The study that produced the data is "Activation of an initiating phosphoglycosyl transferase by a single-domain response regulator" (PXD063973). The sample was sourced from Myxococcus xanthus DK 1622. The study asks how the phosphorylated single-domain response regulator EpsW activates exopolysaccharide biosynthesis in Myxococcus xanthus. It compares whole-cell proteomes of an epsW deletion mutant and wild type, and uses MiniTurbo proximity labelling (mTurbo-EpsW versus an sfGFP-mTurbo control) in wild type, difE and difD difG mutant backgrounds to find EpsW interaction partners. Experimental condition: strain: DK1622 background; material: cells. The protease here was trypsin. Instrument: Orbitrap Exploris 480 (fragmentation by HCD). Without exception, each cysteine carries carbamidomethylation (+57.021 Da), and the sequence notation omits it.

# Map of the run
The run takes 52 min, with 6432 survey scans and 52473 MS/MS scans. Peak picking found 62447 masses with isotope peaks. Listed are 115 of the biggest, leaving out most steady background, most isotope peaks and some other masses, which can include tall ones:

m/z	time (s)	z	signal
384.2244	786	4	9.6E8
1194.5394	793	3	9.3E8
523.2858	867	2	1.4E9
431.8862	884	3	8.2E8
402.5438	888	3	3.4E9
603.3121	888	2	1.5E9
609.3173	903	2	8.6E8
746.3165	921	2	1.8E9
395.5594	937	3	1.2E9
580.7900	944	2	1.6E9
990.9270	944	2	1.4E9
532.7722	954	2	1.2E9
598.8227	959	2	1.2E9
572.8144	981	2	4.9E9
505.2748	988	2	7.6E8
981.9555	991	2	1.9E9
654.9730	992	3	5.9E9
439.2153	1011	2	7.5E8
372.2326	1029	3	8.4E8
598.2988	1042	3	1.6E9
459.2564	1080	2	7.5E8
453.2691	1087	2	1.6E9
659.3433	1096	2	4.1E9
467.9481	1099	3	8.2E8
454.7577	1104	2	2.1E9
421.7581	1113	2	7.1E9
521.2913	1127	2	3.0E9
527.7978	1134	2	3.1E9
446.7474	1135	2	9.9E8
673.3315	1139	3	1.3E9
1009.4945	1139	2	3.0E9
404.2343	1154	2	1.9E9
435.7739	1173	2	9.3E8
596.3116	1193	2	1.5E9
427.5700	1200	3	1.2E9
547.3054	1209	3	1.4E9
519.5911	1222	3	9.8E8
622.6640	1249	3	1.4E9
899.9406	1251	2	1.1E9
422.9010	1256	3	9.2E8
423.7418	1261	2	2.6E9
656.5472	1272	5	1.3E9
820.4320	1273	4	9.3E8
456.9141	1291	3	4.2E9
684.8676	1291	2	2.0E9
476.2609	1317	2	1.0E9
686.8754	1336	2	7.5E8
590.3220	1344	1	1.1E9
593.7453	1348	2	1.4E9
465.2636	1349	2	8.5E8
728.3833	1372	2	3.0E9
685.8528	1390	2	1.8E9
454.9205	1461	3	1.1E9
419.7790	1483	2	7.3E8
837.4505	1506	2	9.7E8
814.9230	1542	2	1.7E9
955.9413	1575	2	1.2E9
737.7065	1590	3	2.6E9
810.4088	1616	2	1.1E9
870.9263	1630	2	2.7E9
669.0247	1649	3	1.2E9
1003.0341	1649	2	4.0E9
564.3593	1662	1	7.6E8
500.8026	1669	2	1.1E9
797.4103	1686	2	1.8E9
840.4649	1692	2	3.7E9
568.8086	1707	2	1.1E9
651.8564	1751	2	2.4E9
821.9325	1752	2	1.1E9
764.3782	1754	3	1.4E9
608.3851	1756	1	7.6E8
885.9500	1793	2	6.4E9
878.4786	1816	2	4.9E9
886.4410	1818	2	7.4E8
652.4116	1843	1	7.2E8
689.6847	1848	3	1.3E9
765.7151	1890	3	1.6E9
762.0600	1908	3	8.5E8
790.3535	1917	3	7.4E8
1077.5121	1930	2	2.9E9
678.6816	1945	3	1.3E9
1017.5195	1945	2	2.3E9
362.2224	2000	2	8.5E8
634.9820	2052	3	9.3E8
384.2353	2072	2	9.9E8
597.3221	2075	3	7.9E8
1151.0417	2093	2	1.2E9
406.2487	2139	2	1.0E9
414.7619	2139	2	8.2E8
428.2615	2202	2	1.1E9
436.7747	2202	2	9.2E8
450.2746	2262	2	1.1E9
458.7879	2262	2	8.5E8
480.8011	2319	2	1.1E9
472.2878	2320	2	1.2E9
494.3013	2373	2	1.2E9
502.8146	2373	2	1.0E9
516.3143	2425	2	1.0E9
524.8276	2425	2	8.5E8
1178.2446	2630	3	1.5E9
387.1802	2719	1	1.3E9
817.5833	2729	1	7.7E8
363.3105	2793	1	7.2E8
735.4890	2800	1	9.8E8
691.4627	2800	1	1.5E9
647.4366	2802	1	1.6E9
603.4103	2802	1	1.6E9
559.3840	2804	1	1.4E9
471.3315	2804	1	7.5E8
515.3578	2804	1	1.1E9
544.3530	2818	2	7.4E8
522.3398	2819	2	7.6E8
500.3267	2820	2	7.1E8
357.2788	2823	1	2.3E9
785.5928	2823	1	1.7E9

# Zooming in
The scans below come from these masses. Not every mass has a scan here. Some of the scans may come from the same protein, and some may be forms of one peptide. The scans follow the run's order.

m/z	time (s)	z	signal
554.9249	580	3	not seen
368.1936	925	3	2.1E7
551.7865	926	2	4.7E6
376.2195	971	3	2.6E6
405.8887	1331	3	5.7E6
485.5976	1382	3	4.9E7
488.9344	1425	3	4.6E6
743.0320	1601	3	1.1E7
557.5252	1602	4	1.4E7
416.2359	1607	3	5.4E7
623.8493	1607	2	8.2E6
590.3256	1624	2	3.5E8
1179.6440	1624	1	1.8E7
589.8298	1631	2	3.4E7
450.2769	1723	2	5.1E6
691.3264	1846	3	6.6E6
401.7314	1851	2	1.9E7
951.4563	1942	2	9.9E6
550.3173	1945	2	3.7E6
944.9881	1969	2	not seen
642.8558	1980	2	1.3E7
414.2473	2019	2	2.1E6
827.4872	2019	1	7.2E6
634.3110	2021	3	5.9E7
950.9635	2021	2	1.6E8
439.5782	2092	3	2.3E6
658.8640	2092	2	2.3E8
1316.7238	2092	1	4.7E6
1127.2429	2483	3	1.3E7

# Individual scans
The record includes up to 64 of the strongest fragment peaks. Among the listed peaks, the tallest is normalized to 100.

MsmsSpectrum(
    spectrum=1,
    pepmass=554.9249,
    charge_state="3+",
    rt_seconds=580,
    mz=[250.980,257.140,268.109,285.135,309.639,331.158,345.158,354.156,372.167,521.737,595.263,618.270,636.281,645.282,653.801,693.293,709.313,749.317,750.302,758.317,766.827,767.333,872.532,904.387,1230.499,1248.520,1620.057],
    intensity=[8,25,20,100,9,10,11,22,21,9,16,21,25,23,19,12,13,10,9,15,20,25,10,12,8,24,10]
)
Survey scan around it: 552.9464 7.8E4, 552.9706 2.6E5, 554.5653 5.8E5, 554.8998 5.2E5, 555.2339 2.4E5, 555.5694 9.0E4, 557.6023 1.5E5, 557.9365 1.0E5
Labelled peaks: none
Putative IDs: none found

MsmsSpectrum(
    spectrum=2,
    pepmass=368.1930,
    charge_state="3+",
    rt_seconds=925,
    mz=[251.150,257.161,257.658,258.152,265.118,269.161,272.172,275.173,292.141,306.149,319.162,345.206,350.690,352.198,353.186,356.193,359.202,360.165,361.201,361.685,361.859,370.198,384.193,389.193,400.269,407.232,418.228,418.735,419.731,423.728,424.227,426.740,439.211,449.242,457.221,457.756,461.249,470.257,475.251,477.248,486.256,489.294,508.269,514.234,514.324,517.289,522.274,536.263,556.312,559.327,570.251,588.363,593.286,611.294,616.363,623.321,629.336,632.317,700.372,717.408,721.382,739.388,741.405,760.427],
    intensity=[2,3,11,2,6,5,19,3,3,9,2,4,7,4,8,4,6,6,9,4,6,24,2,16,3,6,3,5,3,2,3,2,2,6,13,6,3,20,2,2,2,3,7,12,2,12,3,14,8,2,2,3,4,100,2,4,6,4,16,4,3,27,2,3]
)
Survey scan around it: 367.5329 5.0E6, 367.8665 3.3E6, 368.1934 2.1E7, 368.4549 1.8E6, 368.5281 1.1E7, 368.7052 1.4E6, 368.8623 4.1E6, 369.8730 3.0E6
Labelled peaks: y3 +HFG 360.165 | y4 +P 457.221 | y5 +G 514.234 | y6 +P 611.294 | y6^2 306.149 | y7 +K 739.388 | y7^2 370.198 | y8^2 +V 419.731 | y9^2 +T 470.257 | b2 +YT 265.118 | y4-18 439.211 | y7-17^2 361.685 | y9-18^2 461.249 | b4-17 475.251 | b6-17 629.336 | internal GPH 292.141 | internal PGPH 389.193 | internal PGPHF 536.263
Putative IDs:
* YTVKPGPHFG 99%
Source protein: exoribonuclease II (MXAN_0024, Q1DGB6)

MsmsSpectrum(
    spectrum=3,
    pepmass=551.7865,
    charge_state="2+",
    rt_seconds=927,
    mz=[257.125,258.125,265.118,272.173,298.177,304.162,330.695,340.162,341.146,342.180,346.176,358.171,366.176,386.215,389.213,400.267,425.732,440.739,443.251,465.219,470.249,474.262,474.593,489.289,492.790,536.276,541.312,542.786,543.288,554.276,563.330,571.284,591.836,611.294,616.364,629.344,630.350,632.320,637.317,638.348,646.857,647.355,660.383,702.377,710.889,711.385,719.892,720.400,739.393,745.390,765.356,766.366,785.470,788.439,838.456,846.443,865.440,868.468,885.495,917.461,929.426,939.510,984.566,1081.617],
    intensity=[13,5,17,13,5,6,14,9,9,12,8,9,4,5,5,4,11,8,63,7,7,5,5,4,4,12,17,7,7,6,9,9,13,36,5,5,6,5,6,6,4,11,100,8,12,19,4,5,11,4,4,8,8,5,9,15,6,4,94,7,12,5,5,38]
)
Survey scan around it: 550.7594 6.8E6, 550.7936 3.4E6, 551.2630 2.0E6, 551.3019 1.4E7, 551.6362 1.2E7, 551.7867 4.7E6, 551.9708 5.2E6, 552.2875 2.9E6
The same neutral mass as scan 2, in a different charge state and at about the same time. The peaks in common include that scan's b2, y6, y7 and y9^2.
Labelled peaks: y6 611.294 | y7 +K 739.393 | y8 +V 838.456 | y9 +T 939.510 | y9^2 470.249 | b2 +YT 265.118 | b8^2 440.739 | b3-18 346.176 | prec-18^2 542.786 | prec-18^2+i 543.288
Putative IDs:
* YTVKPGPHFG 85%
Source protein: exoribonuclease II (MXAN_0024, Q1DGB6)

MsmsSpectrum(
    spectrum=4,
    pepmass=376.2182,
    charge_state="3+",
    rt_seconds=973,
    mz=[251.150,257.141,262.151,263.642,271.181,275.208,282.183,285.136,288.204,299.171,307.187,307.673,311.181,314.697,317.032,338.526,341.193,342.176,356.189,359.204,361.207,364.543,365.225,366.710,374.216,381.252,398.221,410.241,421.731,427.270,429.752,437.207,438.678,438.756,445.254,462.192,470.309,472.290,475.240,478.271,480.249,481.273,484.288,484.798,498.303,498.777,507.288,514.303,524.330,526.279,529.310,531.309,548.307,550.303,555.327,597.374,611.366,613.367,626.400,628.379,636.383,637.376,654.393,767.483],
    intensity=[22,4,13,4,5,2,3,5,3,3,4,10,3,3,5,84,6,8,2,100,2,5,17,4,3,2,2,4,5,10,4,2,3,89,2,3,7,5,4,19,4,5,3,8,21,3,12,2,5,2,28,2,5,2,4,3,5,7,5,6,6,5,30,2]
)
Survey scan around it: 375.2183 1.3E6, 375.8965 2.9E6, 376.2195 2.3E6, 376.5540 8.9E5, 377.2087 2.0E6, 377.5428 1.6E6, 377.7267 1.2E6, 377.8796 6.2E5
Labelled peaks: y4^2 271.181 | y5 +S 628.379 | y5^2 314.697 | y6^2 +T 365.225 | y7^2 +F 438.756 | y8^2 +H 507.288 | y8^3 338.526 | b2 +LH 251.150 | b3 +F 398.221 | b6^2 +TSP 342.176 | y3-17 427.270 | y4-17 524.330 | y5-17 611.366 | y7-18^2 429.752 | y8-17^2 498.777
Putative IDs:
* LHFTSPIRR 90%
Source protein: exoribonuclease II (MXAN_0024, Q1DGB6)

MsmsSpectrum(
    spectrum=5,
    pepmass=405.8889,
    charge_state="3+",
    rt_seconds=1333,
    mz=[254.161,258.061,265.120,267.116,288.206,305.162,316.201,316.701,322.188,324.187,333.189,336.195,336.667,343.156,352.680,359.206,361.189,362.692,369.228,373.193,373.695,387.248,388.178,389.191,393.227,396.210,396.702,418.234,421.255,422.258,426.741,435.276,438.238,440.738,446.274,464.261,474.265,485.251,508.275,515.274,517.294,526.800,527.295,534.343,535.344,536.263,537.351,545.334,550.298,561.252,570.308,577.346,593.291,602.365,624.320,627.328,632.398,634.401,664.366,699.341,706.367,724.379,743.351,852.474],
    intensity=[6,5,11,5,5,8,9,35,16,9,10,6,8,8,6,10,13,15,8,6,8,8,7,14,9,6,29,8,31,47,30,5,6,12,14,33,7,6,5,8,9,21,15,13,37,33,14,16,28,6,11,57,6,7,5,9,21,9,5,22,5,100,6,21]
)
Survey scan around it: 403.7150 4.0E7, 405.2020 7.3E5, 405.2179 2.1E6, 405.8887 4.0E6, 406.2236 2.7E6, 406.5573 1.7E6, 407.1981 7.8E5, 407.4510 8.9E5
Compared with scan 3, the neutral mass is about 113.09 Da heavier. Recurring here: scan 3's b2 and b8^2. Shifted by that mass, divided by the ion's charge: that scan's y6 to 724.379 (y7 here), y7 to 852.474 (y8 here), y9^2 to 526.800 (y10^2 here).
Labelled peaks: y3 +FGL 336.195 | y5 +PH 570.308 | y6 +G 627.328 | y7 +P 724.379 | y7^2 362.692 | y8 +K 852.474 | y8^2 426.741 | y10^2 +TV 526.800 | b2 +YT 265.120 | b8^2 440.738 | y8-17^2 418.234 | internal PGPHF 536.263
Putative IDs:
* YTVKPGPHFGL 99%
Source protein: exoribonuclease II (MXAN_0024, Q1DGB6)

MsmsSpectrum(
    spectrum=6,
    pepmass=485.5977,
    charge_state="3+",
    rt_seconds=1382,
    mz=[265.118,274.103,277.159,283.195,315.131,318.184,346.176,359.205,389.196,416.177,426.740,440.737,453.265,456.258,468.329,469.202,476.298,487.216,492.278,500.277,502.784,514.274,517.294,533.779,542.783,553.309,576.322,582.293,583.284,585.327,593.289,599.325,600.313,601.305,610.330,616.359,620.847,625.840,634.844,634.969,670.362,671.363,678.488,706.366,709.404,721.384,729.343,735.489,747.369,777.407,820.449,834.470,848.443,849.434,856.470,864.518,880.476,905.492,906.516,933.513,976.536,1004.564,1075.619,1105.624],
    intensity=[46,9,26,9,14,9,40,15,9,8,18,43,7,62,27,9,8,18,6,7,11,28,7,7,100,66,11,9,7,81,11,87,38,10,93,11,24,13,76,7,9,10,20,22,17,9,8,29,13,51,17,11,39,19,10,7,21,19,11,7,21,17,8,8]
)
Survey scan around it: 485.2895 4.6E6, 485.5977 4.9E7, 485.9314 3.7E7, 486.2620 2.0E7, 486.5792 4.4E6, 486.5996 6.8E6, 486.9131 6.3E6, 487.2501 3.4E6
Labelled peaks: b2 +YT 265.118 | b4 +VK 492.278 | b8 880.476 | b8^2 440.737 | b9^2 +F 514.274 | b10^2 +G 542.783 | b11^2 +L 599.325 | b12^2 +A 634.844 | b13^2 +A 670.362 | b3-18 346.176 | b10-18^2 533.779 | b12-18^2 625.840 | internal FGL 318.184 | internal PGPH 389.196
Putative IDs:
* YTVKPGPHFGLAAP 99%
Source protein: exoribonuclease II (MXAN_0024, Q1DGB6)

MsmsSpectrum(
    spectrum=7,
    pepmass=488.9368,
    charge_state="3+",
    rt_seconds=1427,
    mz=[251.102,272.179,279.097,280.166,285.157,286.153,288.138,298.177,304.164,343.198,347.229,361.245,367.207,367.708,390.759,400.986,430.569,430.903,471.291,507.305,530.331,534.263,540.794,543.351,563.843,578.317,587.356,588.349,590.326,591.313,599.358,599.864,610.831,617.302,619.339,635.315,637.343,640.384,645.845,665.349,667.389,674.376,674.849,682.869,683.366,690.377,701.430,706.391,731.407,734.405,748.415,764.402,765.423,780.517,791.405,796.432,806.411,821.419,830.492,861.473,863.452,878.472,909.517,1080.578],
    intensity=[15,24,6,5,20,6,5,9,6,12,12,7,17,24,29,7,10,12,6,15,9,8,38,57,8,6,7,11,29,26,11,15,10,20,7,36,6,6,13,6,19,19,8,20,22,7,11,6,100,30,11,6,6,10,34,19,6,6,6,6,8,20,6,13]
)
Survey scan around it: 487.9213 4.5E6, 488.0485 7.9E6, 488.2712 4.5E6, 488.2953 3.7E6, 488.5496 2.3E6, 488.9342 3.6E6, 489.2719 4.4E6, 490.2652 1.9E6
Labelled peaks: y3 +TVK 347.229 | y5 +PV 543.351 | y5^2 272.179 | y7 +GM 731.407 | y11^2 590.326 | b2 +ER 286.153 | b4 +TF 534.263 | b5 +T 635.315 | b7 +VG 791.405 | b5-18 617.302 | internal PVT-18 280.166 | internal VGM 288.138 | internal PVT 298.177
Putative IDs:
* ERTFTVGMPVTVK 90%
Source protein: exoribonuclease II (MXAN_0024, Q1DGB6)

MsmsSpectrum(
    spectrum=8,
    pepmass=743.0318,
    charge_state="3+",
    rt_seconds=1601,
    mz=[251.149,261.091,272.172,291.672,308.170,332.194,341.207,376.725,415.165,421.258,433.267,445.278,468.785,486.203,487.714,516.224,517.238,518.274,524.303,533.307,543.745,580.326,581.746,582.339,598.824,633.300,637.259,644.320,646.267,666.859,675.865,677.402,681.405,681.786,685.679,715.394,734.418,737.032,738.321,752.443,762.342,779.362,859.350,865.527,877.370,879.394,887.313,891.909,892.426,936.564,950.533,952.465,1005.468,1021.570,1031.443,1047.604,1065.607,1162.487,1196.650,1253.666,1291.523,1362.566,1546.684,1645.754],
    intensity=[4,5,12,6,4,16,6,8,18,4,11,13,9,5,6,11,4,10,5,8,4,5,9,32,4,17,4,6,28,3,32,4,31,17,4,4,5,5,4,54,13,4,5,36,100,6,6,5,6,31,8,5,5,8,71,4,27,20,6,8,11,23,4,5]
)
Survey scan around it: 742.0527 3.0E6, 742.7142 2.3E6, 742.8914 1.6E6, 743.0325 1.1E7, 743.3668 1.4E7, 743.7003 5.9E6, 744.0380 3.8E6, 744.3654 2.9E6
Labelled peaks: y3 +NAK 332.194 | y4 +I 445.278 | y5 +H 582.339 | y5^2 291.672 | y6 +V 681.405 | y6^2 341.207 | y7 +A 752.443 | y7^2 376.725 | y8 +L 865.527 | y8^2 433.267 | y9 +A 936.564 | y9^2 468.785 | y10 +E 1065.607 | y10^2 533.307 | y11 +M 1196.650 | y11^2 598.824 | y12 +G 1253.666 | y13^2 +P 675.865 | b4 518.274 | b5 +D 633.300 | b6 +E 762.342 | b7 +D 877.370 | b8^2 +P 487.714 | b9 +G 1031.443 | b9^2 516.224 | b10 +M 1162.487 | b10^2 581.746 | b11 +E 1291.523 | b11^2 646.267 | b12 +A 1362.566 | b12^2 681.786 | b13^2 +L 738.321 | b14 +A 1546.684 | b15 +V 1645.754 | b16^2 +H 891.909 | b18^2 +IN 1005.468 | y10-18 1047.604 | y10-18^2 524.303 | y13-18^2 666.859 | b11-18^2 637.259 | prec-18^3 737.032 | internal HI 251.149 | internal ME 261.091 | internal AVH 308.170 | internal PGME 415.165 | internal LAVH 421.258 | internal PGMEA 486.203
Putative IDs:
* RDFVDEDPGMEALAVHINAK 99%
Source protein: exoribonuclease II (MXAN_0024, Q1DGB6)

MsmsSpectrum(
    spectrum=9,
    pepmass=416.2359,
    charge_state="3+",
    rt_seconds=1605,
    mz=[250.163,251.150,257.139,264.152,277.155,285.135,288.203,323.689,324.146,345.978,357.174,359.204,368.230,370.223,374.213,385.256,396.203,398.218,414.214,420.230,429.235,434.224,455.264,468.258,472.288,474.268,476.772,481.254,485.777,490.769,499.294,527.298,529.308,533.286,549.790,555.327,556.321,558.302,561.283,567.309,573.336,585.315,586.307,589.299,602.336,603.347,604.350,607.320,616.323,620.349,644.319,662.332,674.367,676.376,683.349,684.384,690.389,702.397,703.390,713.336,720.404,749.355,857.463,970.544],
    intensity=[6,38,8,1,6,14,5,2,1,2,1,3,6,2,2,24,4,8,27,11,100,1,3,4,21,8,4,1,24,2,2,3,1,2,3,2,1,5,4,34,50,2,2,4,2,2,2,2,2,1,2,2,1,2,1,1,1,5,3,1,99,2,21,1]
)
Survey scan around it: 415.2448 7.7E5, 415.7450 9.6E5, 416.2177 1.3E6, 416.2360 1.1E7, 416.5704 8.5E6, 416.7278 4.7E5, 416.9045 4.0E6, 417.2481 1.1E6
Labelled peaks: y2 +IR 288.203 | y3 +P 385.256 | y4 +S 472.288 | y5 +T 573.336 | y6 +F 720.404 | y7 +H 857.463 | y7^2 429.235 | y8 +L 970.544 | y8^2 485.777 | y9^2 +Y 567.309 | b2 +LY 277.155 | b4 +LH 527.298 | b4^2 264.152 | b5 +F 674.367 | y3-17 368.230 | y4-17 455.264 | y5-18 555.327 | y6-18 702.397 | y7-18^2 420.230 | y8-18^2 476.772 | y9-18^2 558.302 | internal LH 251.150 | internal HF-28 257.139 | internal HF 285.135 | internal LHF 398.218 | internal YLH 414.214 | internal YLHF 561.283
Putative IDs:
* LYLHFTSPIR 99%
Source protein: exoribonuclease II (MXAN_0024, Q1DGB6)

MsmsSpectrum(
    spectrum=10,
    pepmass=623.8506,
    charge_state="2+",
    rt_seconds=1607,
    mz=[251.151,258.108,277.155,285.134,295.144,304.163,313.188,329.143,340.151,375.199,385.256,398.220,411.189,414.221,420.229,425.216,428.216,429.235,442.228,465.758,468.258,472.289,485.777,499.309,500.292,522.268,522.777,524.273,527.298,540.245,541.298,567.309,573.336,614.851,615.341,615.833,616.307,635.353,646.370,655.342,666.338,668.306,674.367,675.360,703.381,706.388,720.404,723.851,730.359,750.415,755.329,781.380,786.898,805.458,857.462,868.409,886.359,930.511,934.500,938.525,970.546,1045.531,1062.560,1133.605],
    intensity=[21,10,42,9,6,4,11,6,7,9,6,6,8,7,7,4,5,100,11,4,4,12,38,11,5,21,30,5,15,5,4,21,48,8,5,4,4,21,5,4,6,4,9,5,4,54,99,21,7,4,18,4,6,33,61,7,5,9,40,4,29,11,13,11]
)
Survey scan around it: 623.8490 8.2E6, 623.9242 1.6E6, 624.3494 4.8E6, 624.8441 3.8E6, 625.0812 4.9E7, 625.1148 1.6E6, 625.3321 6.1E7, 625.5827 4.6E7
The same neutral mass as scan 9, at another charge and at about the same time. The peaks in common include that scan's y4, y5, y6, y7, y7^2, y8, y8^2 and y9^2.
Labelled peaks: y3 +PIR 385.256 | y4 +S 472.289 | y5 +T 573.336 | y6 +F 720.404 | y7 +H 857.462 | y7^2 429.235 | y8 +L 970.546 | y8^2 485.777 | y9 +Y 1133.605 | y9^2 567.309 | b2 +LY 277.155 | b4 +LH 527.298 | b5 +F 674.367 | y6-17 703.381 | y7-18^2 420.229 | a5 646.370 | prec-18^2 614.851 | prec-17^2 615.341 | internal LH 251.151 | internal HF 285.134 | internal LHF 398.220
Putative IDs:
* LYLHFTSPIR 99%
Source protein: exoribonuclease II (MXAN_0024, Q1DGB6)

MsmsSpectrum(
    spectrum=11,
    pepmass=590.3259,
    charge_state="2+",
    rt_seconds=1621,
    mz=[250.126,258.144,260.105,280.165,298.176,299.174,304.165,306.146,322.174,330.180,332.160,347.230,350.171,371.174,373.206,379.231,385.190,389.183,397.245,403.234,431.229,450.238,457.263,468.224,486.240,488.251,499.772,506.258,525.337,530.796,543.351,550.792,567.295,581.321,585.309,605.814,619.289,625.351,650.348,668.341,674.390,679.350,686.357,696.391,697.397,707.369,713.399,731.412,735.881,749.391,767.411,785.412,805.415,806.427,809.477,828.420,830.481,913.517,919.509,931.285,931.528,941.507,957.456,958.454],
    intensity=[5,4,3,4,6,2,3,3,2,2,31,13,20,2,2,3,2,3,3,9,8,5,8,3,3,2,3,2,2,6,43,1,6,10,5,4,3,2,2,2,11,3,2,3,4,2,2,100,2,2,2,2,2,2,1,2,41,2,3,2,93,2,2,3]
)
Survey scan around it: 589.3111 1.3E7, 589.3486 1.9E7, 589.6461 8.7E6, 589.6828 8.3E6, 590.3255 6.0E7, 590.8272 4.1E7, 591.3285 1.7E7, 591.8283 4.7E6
Relative to scan 7, this peptide measures about 285.15 Da lighter. The peaks in common include that scan's y3, y5 and y7. Shifted by that mass: that scan's b5 to 350.171 (b3 here), b7 to 506.258 (b5 here).
Labelled peaks: y3 +TVK 347.230 | y5 +PV 543.351 | y6 +M 674.390 | y7 +G 731.412 | y8 +V 830.481 | y9 +T 931.528 | b3 +TFT 350.171 | b5 +VG 506.258 | y5-18 525.337 | y7-18 713.399 | y9-18 913.517 | y9-18^2 457.263 | y10-18^2 530.796 | b3-18 332.160 | b4-18 431.229 | b5-18 488.251 | b6-18 619.289 | a3 322.174 | prec-18^2 581.321 | internal TVG 258.144 | internal PVT-18 280.165 | internal PVT 298.176 | internal VGMP 385.190 | internal TVGM 389.183 | internal PVTV 397.245
Putative IDs:
* TFTVGMPVTVK 99%
Source protein: exoribonuclease II (MXAN_0024, Q1DGB6)
Probably mixed in: KLEDVQDEIATTLYK/3 at m/z 589.31, with y5 625.351 | y6 696.391 | y7 809.477 | b8 957.456

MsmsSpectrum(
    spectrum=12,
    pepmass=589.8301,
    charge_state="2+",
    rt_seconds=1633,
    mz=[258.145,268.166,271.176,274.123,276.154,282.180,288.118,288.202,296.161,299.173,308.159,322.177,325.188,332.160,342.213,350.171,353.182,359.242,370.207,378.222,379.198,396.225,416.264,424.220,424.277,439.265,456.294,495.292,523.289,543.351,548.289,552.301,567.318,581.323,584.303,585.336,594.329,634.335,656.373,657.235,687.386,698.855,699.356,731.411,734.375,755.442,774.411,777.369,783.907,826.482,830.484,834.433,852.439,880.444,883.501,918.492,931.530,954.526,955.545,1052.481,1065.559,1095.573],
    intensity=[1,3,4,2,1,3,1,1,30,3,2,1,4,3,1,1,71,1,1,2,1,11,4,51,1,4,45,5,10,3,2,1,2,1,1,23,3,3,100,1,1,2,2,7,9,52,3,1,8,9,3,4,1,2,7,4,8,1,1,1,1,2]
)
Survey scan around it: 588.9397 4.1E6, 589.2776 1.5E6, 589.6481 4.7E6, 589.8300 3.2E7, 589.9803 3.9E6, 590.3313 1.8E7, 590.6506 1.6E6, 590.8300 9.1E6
Labelled peaks: y2 +LR 288.202 | y3 +A 359.242 | y4 +P 456.294 | y5 +E 585.336 | y6 +A 656.373 | y7 +V 755.442 | y7^2 378.222 | y8 +A 826.482 | y9 +G 883.501 | b3 +(-17.03)-QIA 296.161 | b4 +G 353.182 | b5 +A 424.220 | b6 +V 523.289 | b7 +A 594.329 | y2-17 271.176 | y3-17 342.213 | y4-17 439.265 | a3 268.166 | a4 325.188 | a5 396.225 | a6 495.292 | prec-17^2 581.323 | internal PAL 282.180 | internal AGAV 299.173
Putative IDs:
* (-17.03)-QIAGAVAEPALR 99%
Source protein: exoribonuclease II (MXAN_0024, Q1DGB6)
Probably mixed in: TFTVGMPVTVK/2 at m/z 590.33, with b3 350.171 | y5 543.351 | y7 731.411 | y8 830.484 | y9 931.530

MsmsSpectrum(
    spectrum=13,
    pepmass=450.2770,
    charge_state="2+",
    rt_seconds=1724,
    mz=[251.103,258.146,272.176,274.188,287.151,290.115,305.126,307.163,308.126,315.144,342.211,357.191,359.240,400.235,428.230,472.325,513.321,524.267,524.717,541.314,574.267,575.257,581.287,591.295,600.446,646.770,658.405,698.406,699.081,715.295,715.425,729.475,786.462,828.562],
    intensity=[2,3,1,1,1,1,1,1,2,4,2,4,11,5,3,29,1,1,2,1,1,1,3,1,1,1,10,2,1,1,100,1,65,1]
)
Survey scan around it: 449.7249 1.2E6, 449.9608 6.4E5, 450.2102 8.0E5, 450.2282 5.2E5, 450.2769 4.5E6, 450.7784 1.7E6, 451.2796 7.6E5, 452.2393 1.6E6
Labelled peaks: y3 +LAR 359.240 | y4 +L 472.325 | y5 +W 658.405 | y6 +G 715.425 | y7 +A 786.462 | b4 428.230 | b5 +L 541.314 | y3-17 342.211 | y6-17 698.406 | a4 400.235 | a5 513.321 | internal AGW 315.144 | internal GWL 357.191
Putative IDs:
* IAGWLLAR 99%
Source protein: exoribonuclease II (MXAN_0024, Q1DGB6)

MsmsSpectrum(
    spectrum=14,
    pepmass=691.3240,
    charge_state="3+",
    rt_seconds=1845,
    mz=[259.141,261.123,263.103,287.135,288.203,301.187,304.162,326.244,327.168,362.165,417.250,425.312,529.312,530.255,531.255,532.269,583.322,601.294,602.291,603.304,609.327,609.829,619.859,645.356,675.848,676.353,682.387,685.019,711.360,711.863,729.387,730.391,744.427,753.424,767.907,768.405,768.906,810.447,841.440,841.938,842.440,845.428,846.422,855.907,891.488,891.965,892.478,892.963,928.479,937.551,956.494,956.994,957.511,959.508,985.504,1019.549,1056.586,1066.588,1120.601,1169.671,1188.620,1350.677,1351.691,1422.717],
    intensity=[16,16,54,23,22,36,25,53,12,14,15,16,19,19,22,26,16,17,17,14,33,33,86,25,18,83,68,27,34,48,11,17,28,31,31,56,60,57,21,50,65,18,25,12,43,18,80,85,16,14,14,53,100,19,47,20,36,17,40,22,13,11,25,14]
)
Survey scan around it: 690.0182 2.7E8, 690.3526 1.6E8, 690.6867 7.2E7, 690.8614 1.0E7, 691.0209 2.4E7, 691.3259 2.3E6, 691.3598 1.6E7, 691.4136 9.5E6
Labelled peaks: y5 583.322 | y6 +V 682.387 | y7 +A 753.424 | y9 +AL 937.551 | y10 +E 1066.588 | y13 +PGM 1351.691 | y13^2 676.353 | y16^2 +DED 855.907 | b2 +DF 263.103 | b3 +V 362.165
Putative IDs:
* DFVDEDPGMEALAVHIN(+0.98)AK 85%
Source protein: exoribonuclease II (MXAN_0024, Q1DGB6)

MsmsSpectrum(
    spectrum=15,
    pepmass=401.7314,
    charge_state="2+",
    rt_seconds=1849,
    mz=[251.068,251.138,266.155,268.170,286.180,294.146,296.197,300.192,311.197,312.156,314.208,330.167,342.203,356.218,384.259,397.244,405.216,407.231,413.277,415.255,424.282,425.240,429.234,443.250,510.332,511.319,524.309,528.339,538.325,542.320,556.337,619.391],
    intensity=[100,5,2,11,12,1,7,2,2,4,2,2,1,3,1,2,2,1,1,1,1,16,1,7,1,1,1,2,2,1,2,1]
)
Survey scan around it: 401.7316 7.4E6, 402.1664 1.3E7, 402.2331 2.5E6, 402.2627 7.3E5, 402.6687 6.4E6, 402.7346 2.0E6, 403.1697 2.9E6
Labelled peaks: b3 +IEL 356.218 | b4 +S 443.250 | b5 +L 556.337 | y3-18 342.203 | y4-18 429.234 | y5-18 542.320 | b4-18 425.240 | b5-18 538.325 | a4 415.255 | a5 528.339
Putative IDs:
* IELSLVE 25%
Source protein: exoribonuclease II (MXAN_0024, Q1DGB6), if the peptide is right

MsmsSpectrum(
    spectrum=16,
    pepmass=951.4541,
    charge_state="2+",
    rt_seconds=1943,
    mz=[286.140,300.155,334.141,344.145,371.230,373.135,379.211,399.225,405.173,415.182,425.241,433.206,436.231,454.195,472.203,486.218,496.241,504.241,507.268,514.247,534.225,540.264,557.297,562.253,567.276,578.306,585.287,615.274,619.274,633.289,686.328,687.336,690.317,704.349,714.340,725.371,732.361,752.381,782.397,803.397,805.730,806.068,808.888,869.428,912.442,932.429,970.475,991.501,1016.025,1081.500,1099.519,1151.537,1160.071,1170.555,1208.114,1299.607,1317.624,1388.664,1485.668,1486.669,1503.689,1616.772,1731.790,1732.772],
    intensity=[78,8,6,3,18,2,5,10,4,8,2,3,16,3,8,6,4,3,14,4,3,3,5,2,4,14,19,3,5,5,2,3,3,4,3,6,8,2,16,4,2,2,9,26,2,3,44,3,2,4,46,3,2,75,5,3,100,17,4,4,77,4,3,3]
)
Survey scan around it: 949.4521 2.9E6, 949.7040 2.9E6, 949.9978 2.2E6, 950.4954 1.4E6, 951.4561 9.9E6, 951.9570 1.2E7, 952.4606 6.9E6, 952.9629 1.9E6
Labelled peaks: y3 +FGR 379.211 | y4 +G 436.231 | y5 +A 507.268 | y6 +A 578.306 | y7 +F 725.371 | y8 +G 782.397 | y9 +S 869.428 | y10 +T 970.475 | y11 +E 1099.519 | y12 +A 1170.555 | y13 +F 1317.624 | y14 +A 1388.664 | y15 +N(+0.98) 1503.689 | y16 +L 1616.772 | y16^2 808.888 | y17 +D 1731.790 | b3 +VAD 286.140 | b4 +L 399.225 | b5 +N(+0.98) 514.247 | b6 +A 585.287 | b7 +F 732.361 | b8 +A 803.397 | y11-18 1081.500 | y13-18 1299.607 | y14-17^2 686.328 | y15-18 1485.668 | y15-17 1486.669 | b5-18 496.241 | b6-18 567.276 | b7-18 714.340 | a4 371.230 | a6 557.297 | internal ADL 300.155 | internal N(+0.98)AF 334.141 | internal DLN(+0.98) 344.145 | internal ADLN(+0.98) 415.182
Putative IDs:
* VADLN(+0.98)AFAETSGFAAGFGR 99%
Source protein: exoribonuclease II (MXAN_0024, Q1DGB6)

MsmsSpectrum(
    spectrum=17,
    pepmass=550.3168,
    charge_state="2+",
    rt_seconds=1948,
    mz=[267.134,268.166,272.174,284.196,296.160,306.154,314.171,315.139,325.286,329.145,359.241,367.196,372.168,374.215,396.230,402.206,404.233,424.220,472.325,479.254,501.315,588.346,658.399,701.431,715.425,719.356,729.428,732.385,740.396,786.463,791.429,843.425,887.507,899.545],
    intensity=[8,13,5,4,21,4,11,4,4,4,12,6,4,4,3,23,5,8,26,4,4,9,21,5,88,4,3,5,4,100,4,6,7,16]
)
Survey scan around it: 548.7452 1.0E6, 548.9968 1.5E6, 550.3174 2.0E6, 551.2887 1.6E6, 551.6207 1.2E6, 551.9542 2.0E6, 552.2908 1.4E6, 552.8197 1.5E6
Against scan 13, this peptide measures about 200.08 Da heavier. Recurring here: that scan's y3, y4, y5, y6 and y7.
Labelled peaks: y3 +LAR 359.241 | y4 +L 472.325 | y5 +W 658.399 | y6 +G 715.425 | y7 +A 786.463 | y8 +I 899.545 | b3 +EAI 314.171 | b3-18 296.160 | b4-18 367.196 | b5-18 424.220
Putative IDs:
* EAIAGWLLAR 99%
Source protein: exoribonuclease II (MXAN_0024, Q1DGB6)

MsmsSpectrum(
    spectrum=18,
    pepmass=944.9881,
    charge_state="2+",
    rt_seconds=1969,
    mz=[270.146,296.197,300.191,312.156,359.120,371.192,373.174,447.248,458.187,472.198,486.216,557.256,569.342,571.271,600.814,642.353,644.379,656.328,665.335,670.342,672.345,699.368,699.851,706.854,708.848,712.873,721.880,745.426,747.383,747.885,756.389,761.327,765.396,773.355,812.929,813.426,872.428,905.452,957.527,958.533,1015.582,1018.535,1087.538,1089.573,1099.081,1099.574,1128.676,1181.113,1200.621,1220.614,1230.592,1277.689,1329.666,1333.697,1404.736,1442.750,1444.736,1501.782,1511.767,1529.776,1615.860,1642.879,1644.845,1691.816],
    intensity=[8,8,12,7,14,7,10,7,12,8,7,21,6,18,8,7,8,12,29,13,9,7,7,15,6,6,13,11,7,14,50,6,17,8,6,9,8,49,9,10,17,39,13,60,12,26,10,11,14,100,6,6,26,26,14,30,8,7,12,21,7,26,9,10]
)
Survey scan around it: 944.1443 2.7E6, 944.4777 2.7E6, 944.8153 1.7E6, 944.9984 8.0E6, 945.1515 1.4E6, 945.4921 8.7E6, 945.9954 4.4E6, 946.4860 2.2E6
Labelled peaks: y4 447.248 | y9 1015.582 | y10 +L 1128.676 | b7 761.327 | b10 +LGR 1087.538 | b11 +I 1200.621 | b11^2 600.814 | b12 +E 1329.666 | b12^2 665.335 | b13 +L 1442.750 | b13^2 721.880 | b14 +S 1529.776 | b14^2 765.396 | b15 +L 1642.879 | b3-18 270.146 | b4-18 371.192 | b5-18 486.216 | b12-18^2 656.328 | b13-18^2 712.873 | b14-18 1511.767 | b14-18^2 756.389 | b15-18^2 812.929 | b15-17^2 813.426 | a14 1501.782 | internal SLV 300.191
Putative IDs:
* VTSTDEQLGRIELSLVE 90%
Source protein: exoribonuclease II (MXAN_0024, Q1DGB6)
Probably mixed in: VVDGDAIMAICTGELVAR/2 at m/z 945.48, with b6 557.256 | b7 670.342 | y7 745.426 | y8 905.452 | y9 1018.535 | y10 1089.573 | y11 1220.614 | y12 1333.697 | y13 1404.736 | y16 1691.816

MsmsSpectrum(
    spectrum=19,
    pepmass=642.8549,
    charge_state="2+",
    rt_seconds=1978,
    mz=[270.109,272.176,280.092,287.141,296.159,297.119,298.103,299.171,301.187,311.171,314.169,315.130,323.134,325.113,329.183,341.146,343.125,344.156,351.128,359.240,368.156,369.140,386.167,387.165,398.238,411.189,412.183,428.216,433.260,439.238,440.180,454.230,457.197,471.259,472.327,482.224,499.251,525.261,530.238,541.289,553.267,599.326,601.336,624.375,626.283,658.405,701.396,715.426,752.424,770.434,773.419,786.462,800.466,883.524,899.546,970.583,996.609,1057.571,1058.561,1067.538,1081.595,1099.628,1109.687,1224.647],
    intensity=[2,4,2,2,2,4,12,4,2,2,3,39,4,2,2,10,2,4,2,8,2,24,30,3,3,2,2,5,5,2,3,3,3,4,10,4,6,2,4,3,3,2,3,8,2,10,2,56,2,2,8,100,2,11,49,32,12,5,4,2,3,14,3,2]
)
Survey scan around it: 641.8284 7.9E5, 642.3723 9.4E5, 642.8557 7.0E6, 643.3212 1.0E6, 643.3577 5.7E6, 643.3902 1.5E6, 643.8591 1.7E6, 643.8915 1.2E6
Against scan 17, the neutral mass is about 185.08 Da heavier. The peaks in common include that scan's y3, y4, y5, y6, y7 and y8. Moved by the same mass: that scan's b3 to 499.251 (b5 here).
Labelled peaks: y3 +LAR 359.240 | y4 +L 472.327 | y5 +W 658.405 | y6 +G 715.426 | y7 +A 786.462 | y8 +I 899.546 | y9 +A 970.583 | y10 +E 1099.628 | b3 +ANE 315.130 | b4 +A 386.167 | b5 +I 499.251 | b3-18 297.119 | b3-17 298.103 | b4-18 368.156 | b4-17 369.140 | b5-17 482.224 | b6-17 553.267 | a5 471.259 | internal EAI-18 296.159 | internal EAI 314.169 | internal NEAI 428.216
Putative IDs:
* ANEAIAGWLLAR 98%
Source protein: exoribonuclease II (MXAN_0024, Q1DGB6)

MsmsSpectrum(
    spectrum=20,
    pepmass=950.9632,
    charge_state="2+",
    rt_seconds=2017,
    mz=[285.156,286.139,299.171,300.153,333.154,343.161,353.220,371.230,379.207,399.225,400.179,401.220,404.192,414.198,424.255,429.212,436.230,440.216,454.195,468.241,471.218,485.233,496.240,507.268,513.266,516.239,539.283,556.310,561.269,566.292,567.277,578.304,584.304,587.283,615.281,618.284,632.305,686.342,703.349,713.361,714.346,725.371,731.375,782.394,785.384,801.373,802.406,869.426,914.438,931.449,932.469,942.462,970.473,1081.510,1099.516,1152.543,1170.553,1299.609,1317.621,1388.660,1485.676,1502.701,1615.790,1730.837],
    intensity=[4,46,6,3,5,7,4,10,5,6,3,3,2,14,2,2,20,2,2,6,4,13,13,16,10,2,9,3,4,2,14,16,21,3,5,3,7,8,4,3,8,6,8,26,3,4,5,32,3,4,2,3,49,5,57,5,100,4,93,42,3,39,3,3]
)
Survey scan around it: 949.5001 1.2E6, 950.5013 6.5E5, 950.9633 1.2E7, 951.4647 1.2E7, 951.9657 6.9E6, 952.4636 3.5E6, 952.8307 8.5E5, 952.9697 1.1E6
Relative to scan 16, the neutral mass is about 0.98 Da lighter. The peaks in common include scan 16's y7, y8, y9, y10, y11, y12, y13 and y14. Moved by the same mass: that scan's b5 to 513.266, b6 to 584.304, b7 to 731.375, b8 to 802.406, y15 to 1502.701.
Labelled peaks: y3 +FGR 379.207 | y4 +G 436.230 | y5 +A 507.268 | y6 +A 578.304 | y7 +F 725.371 | y8 +G 782.394 | y9 +S 869.426 | y10 +T 970.473 | y11 +E 1099.516 | y12 +A 1170.553 | y13 +F 1317.621 | y14 +A 1388.660 | y15 +N 1502.701 | y16 +L 1615.790 | b3 +VAD 286.139 | b4 +L 399.225 | b5 +N 513.266 | b6 +A 584.304 | b7 +F 731.375 | b8 +A 802.406 | b9 +E 931.449 | y11-18 1081.510 | y12-18 1152.543 | y13-18 1299.609 | y15-17 1485.676 | b5-17 496.240 | b6-18 566.292 | b6-17 567.277 | b7-18 713.361 | b7-17 714.346 | b8-17 785.384 | a4 371.230 | a6 556.310 | internal LNA 299.171 | internal ADL 300.153 | internal NAF 333.154 | internal DLN 343.161 | internal NAFA 404.192 | internal ADLN 414.198
Putative IDs:
* VADLNAFAETSGFAAGFGR 99%
Source protein: exoribonuclease II (MXAN_0024, Q1DGB6)

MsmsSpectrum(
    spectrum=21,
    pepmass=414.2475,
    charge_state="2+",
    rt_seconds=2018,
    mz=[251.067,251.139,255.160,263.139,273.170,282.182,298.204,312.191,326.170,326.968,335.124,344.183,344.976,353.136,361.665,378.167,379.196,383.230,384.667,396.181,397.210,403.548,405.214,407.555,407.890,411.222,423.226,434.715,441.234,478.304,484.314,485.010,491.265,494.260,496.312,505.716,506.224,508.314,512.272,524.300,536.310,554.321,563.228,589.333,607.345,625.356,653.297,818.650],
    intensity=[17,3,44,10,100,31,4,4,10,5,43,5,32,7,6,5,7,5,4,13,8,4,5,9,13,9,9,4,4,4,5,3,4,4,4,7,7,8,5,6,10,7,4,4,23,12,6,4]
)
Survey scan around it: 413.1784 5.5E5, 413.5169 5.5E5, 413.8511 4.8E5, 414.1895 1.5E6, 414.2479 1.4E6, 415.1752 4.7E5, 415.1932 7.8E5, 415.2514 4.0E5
Labelled peaks: y5 484.314 | b3 +ELT 344.183 | b4 +P 441.234 | b5 +L 554.321 | b6 +A 625.356 | b3-18 326.170 | b4-18 423.226 | b5-18 536.310 | b6-18 607.345
Putative IDs:
* ELTPLALA 95%
Source protein: exoribonuclease II (MXAN_0024, Q1DGB6)

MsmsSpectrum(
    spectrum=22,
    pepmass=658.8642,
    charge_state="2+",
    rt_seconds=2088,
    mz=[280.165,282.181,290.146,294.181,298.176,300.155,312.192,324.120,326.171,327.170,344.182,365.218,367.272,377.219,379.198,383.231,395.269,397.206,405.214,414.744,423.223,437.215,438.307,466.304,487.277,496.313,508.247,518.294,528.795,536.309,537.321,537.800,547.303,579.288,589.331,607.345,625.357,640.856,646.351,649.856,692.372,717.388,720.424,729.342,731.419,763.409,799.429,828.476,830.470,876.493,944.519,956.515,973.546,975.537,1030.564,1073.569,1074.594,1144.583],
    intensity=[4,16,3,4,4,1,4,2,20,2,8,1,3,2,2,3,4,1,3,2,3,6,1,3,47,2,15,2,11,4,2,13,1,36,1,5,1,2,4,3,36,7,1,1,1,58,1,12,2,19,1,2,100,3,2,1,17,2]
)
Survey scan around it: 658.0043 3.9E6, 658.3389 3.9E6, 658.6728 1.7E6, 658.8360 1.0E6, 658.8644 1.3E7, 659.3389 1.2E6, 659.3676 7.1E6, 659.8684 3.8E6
Relative to scan 21, the neutral mass is about 489.23 Da heavier. Recurring here: scan 21's b3 and b6. Moved by the same mass: scan 21's y5 to 973.546 (y9 here).
Labelled peaks: y2 +DR 290.146 | y3 +F 437.215 | y4 +A 508.247 | y5 +A 579.288 | y6 +L 692.372 | y7 +A 763.409 | y8 +L 876.493 | y9 +P 973.546 | y9^2 487.277 | y10 +T 1074.594 | y10^2 537.800 | b3 +ELT 344.182 | b6 +PLA 625.357 | y9-17 956.515 | y10-18^2 528.795 | b3-18 326.171 | b4-18 423.223 | b5-18 536.309 | b6-18 607.345 | b7-18 720.424 | prec-18^2 649.856 | internal PLA 282.181 | internal LTP-18 294.181 | internal LTP 312.192 | internal TPLA 383.231 | internal PLALA 466.304
Putative IDs:
* ELTPLALAAFDR 99%
Source protein: exoribonuclease II (MXAN_0024, Q1DGB6)
Probably mixed in: AETDAQLVAENIATQLER/3 at m/z 658.00, with y5 646.351 | y6 717.388 | b7 729.342 | y7 830.470 | y8 944.519

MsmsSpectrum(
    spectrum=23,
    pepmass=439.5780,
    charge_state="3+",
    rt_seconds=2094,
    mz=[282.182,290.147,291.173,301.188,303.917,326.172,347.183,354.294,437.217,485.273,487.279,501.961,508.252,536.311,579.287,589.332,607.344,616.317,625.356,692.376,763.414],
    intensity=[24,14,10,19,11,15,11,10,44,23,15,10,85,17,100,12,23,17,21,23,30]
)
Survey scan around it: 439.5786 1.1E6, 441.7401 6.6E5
Same neutral mass as scan 22, at another charge and at about the same time. The peaks in common include that scan's b6, y2, y3, y4, y5, y6, y7 and y9^2.
Labelled peaks: y2 +DR 290.147 | y3 +F 437.217 | y4 +A 508.252 | y5 +A 579.287 | y6 +L 692.376 | y7 +A 763.414 | y9^2 +PL 487.279 | b6 625.356 | b3-18 326.172 | b5-18 536.311 | b6-18 607.344 | internal PLA 282.182
Putative IDs:
* ELTPLALAAFDR 99%
Source protein: exoribonuclease II (MXAN_0024, Q1DGB6)

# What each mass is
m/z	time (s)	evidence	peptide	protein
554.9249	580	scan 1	unassigned	-
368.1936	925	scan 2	YTVKPGPHFG	exoribonuclease II (Q1DGB6)
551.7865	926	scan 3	YTVKPGPHFG	exoribonuclease II (Q1DGB6)
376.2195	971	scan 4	LHFTSPIRR	exoribonuclease II (Q1DGB6)
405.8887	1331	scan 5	YTVKPGPHFGL	exoribonuclease II (Q1DGB6)
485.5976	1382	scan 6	YTVKPGPHFGLAAP	exoribonuclease II (Q1DGB6)
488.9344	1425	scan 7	ERTFTVGMPVTVK	exoribonuclease II (Q1DGB6)
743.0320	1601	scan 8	RDFVDEDPGMEALAVHINAK	exoribonuclease II (Q1DGB6)
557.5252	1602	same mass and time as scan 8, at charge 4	RDFVDEDPGMEALAVHINAK	exoribonuclease II (Q1DGB6)
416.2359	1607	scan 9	LYLHFTSPIR	exoribonuclease II (Q1DGB6)
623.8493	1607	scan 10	LYLHFTSPIR	exoribonuclease II (Q1DGB6)
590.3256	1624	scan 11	TFTVGMPVTVK	exoribonuclease II (Q1DGB6)
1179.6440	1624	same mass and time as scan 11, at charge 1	TFTVGMPVTVK	exoribonuclease II (Q1DGB6)
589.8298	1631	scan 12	(-17.03)-QIAGAVAEPALR	exoribonuclease II (Q1DGB6)
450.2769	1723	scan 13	IAGWLLAR	exoribonuclease II (Q1DGB6)
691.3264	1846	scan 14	DFVDEDPGMEALAVHIN(+0.98)AK	exoribonuclease II (Q1DGB6)
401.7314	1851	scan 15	IELSLVE (only a guess)	exoribonuclease II (Q1DGB6), if the peptide is right
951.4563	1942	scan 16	VADLN(+0.98)AFAETSGFAAGFGR	exoribonuclease II (Q1DGB6)
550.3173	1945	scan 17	EAIAGWLLAR	exoribonuclease II (Q1DGB6)
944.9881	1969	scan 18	VTSTDEQLGRIELSLVE	exoribonuclease II (Q1DGB6)
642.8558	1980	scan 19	ANEAIAGWLLAR	exoribonuclease II (Q1DGB6)
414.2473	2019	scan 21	ELTPLALA	exoribonuclease II (Q1DGB6)
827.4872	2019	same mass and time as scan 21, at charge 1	ELTPLALA	exoribonuclease II (Q1DGB6)
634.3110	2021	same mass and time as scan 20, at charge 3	VADLNAFAETSGFAAGFGR	exoribonuclease II (Q1DGB6)
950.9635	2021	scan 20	VADLNAFAETSGFAAGFGR	exoribonuclease II (Q1DGB6)
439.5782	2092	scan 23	ELTPLALAAFDR	exoribonuclease II (Q1DGB6)
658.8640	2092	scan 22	ELTPLALAAFDR	exoribonuclease II (Q1DGB6)
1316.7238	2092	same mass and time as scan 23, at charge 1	ELTPLALAAFDR	exoribonuclease II (Q1DGB6)
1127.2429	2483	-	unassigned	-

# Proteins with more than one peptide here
- Scans 2, 3, 4, 5, 6, 7, 8, 9, 10, 11, 12, 13, 14, 16, 17, 18, 19, 20, 21, 22 and 23: 17 peptides of exoribonuclease II (MXAN_0024, Q1DGB6). These scans cover residues 383-394, 411-453, 465-489, 507-526 and 602-631 of its 631 residues. Scan 15 may belong here too.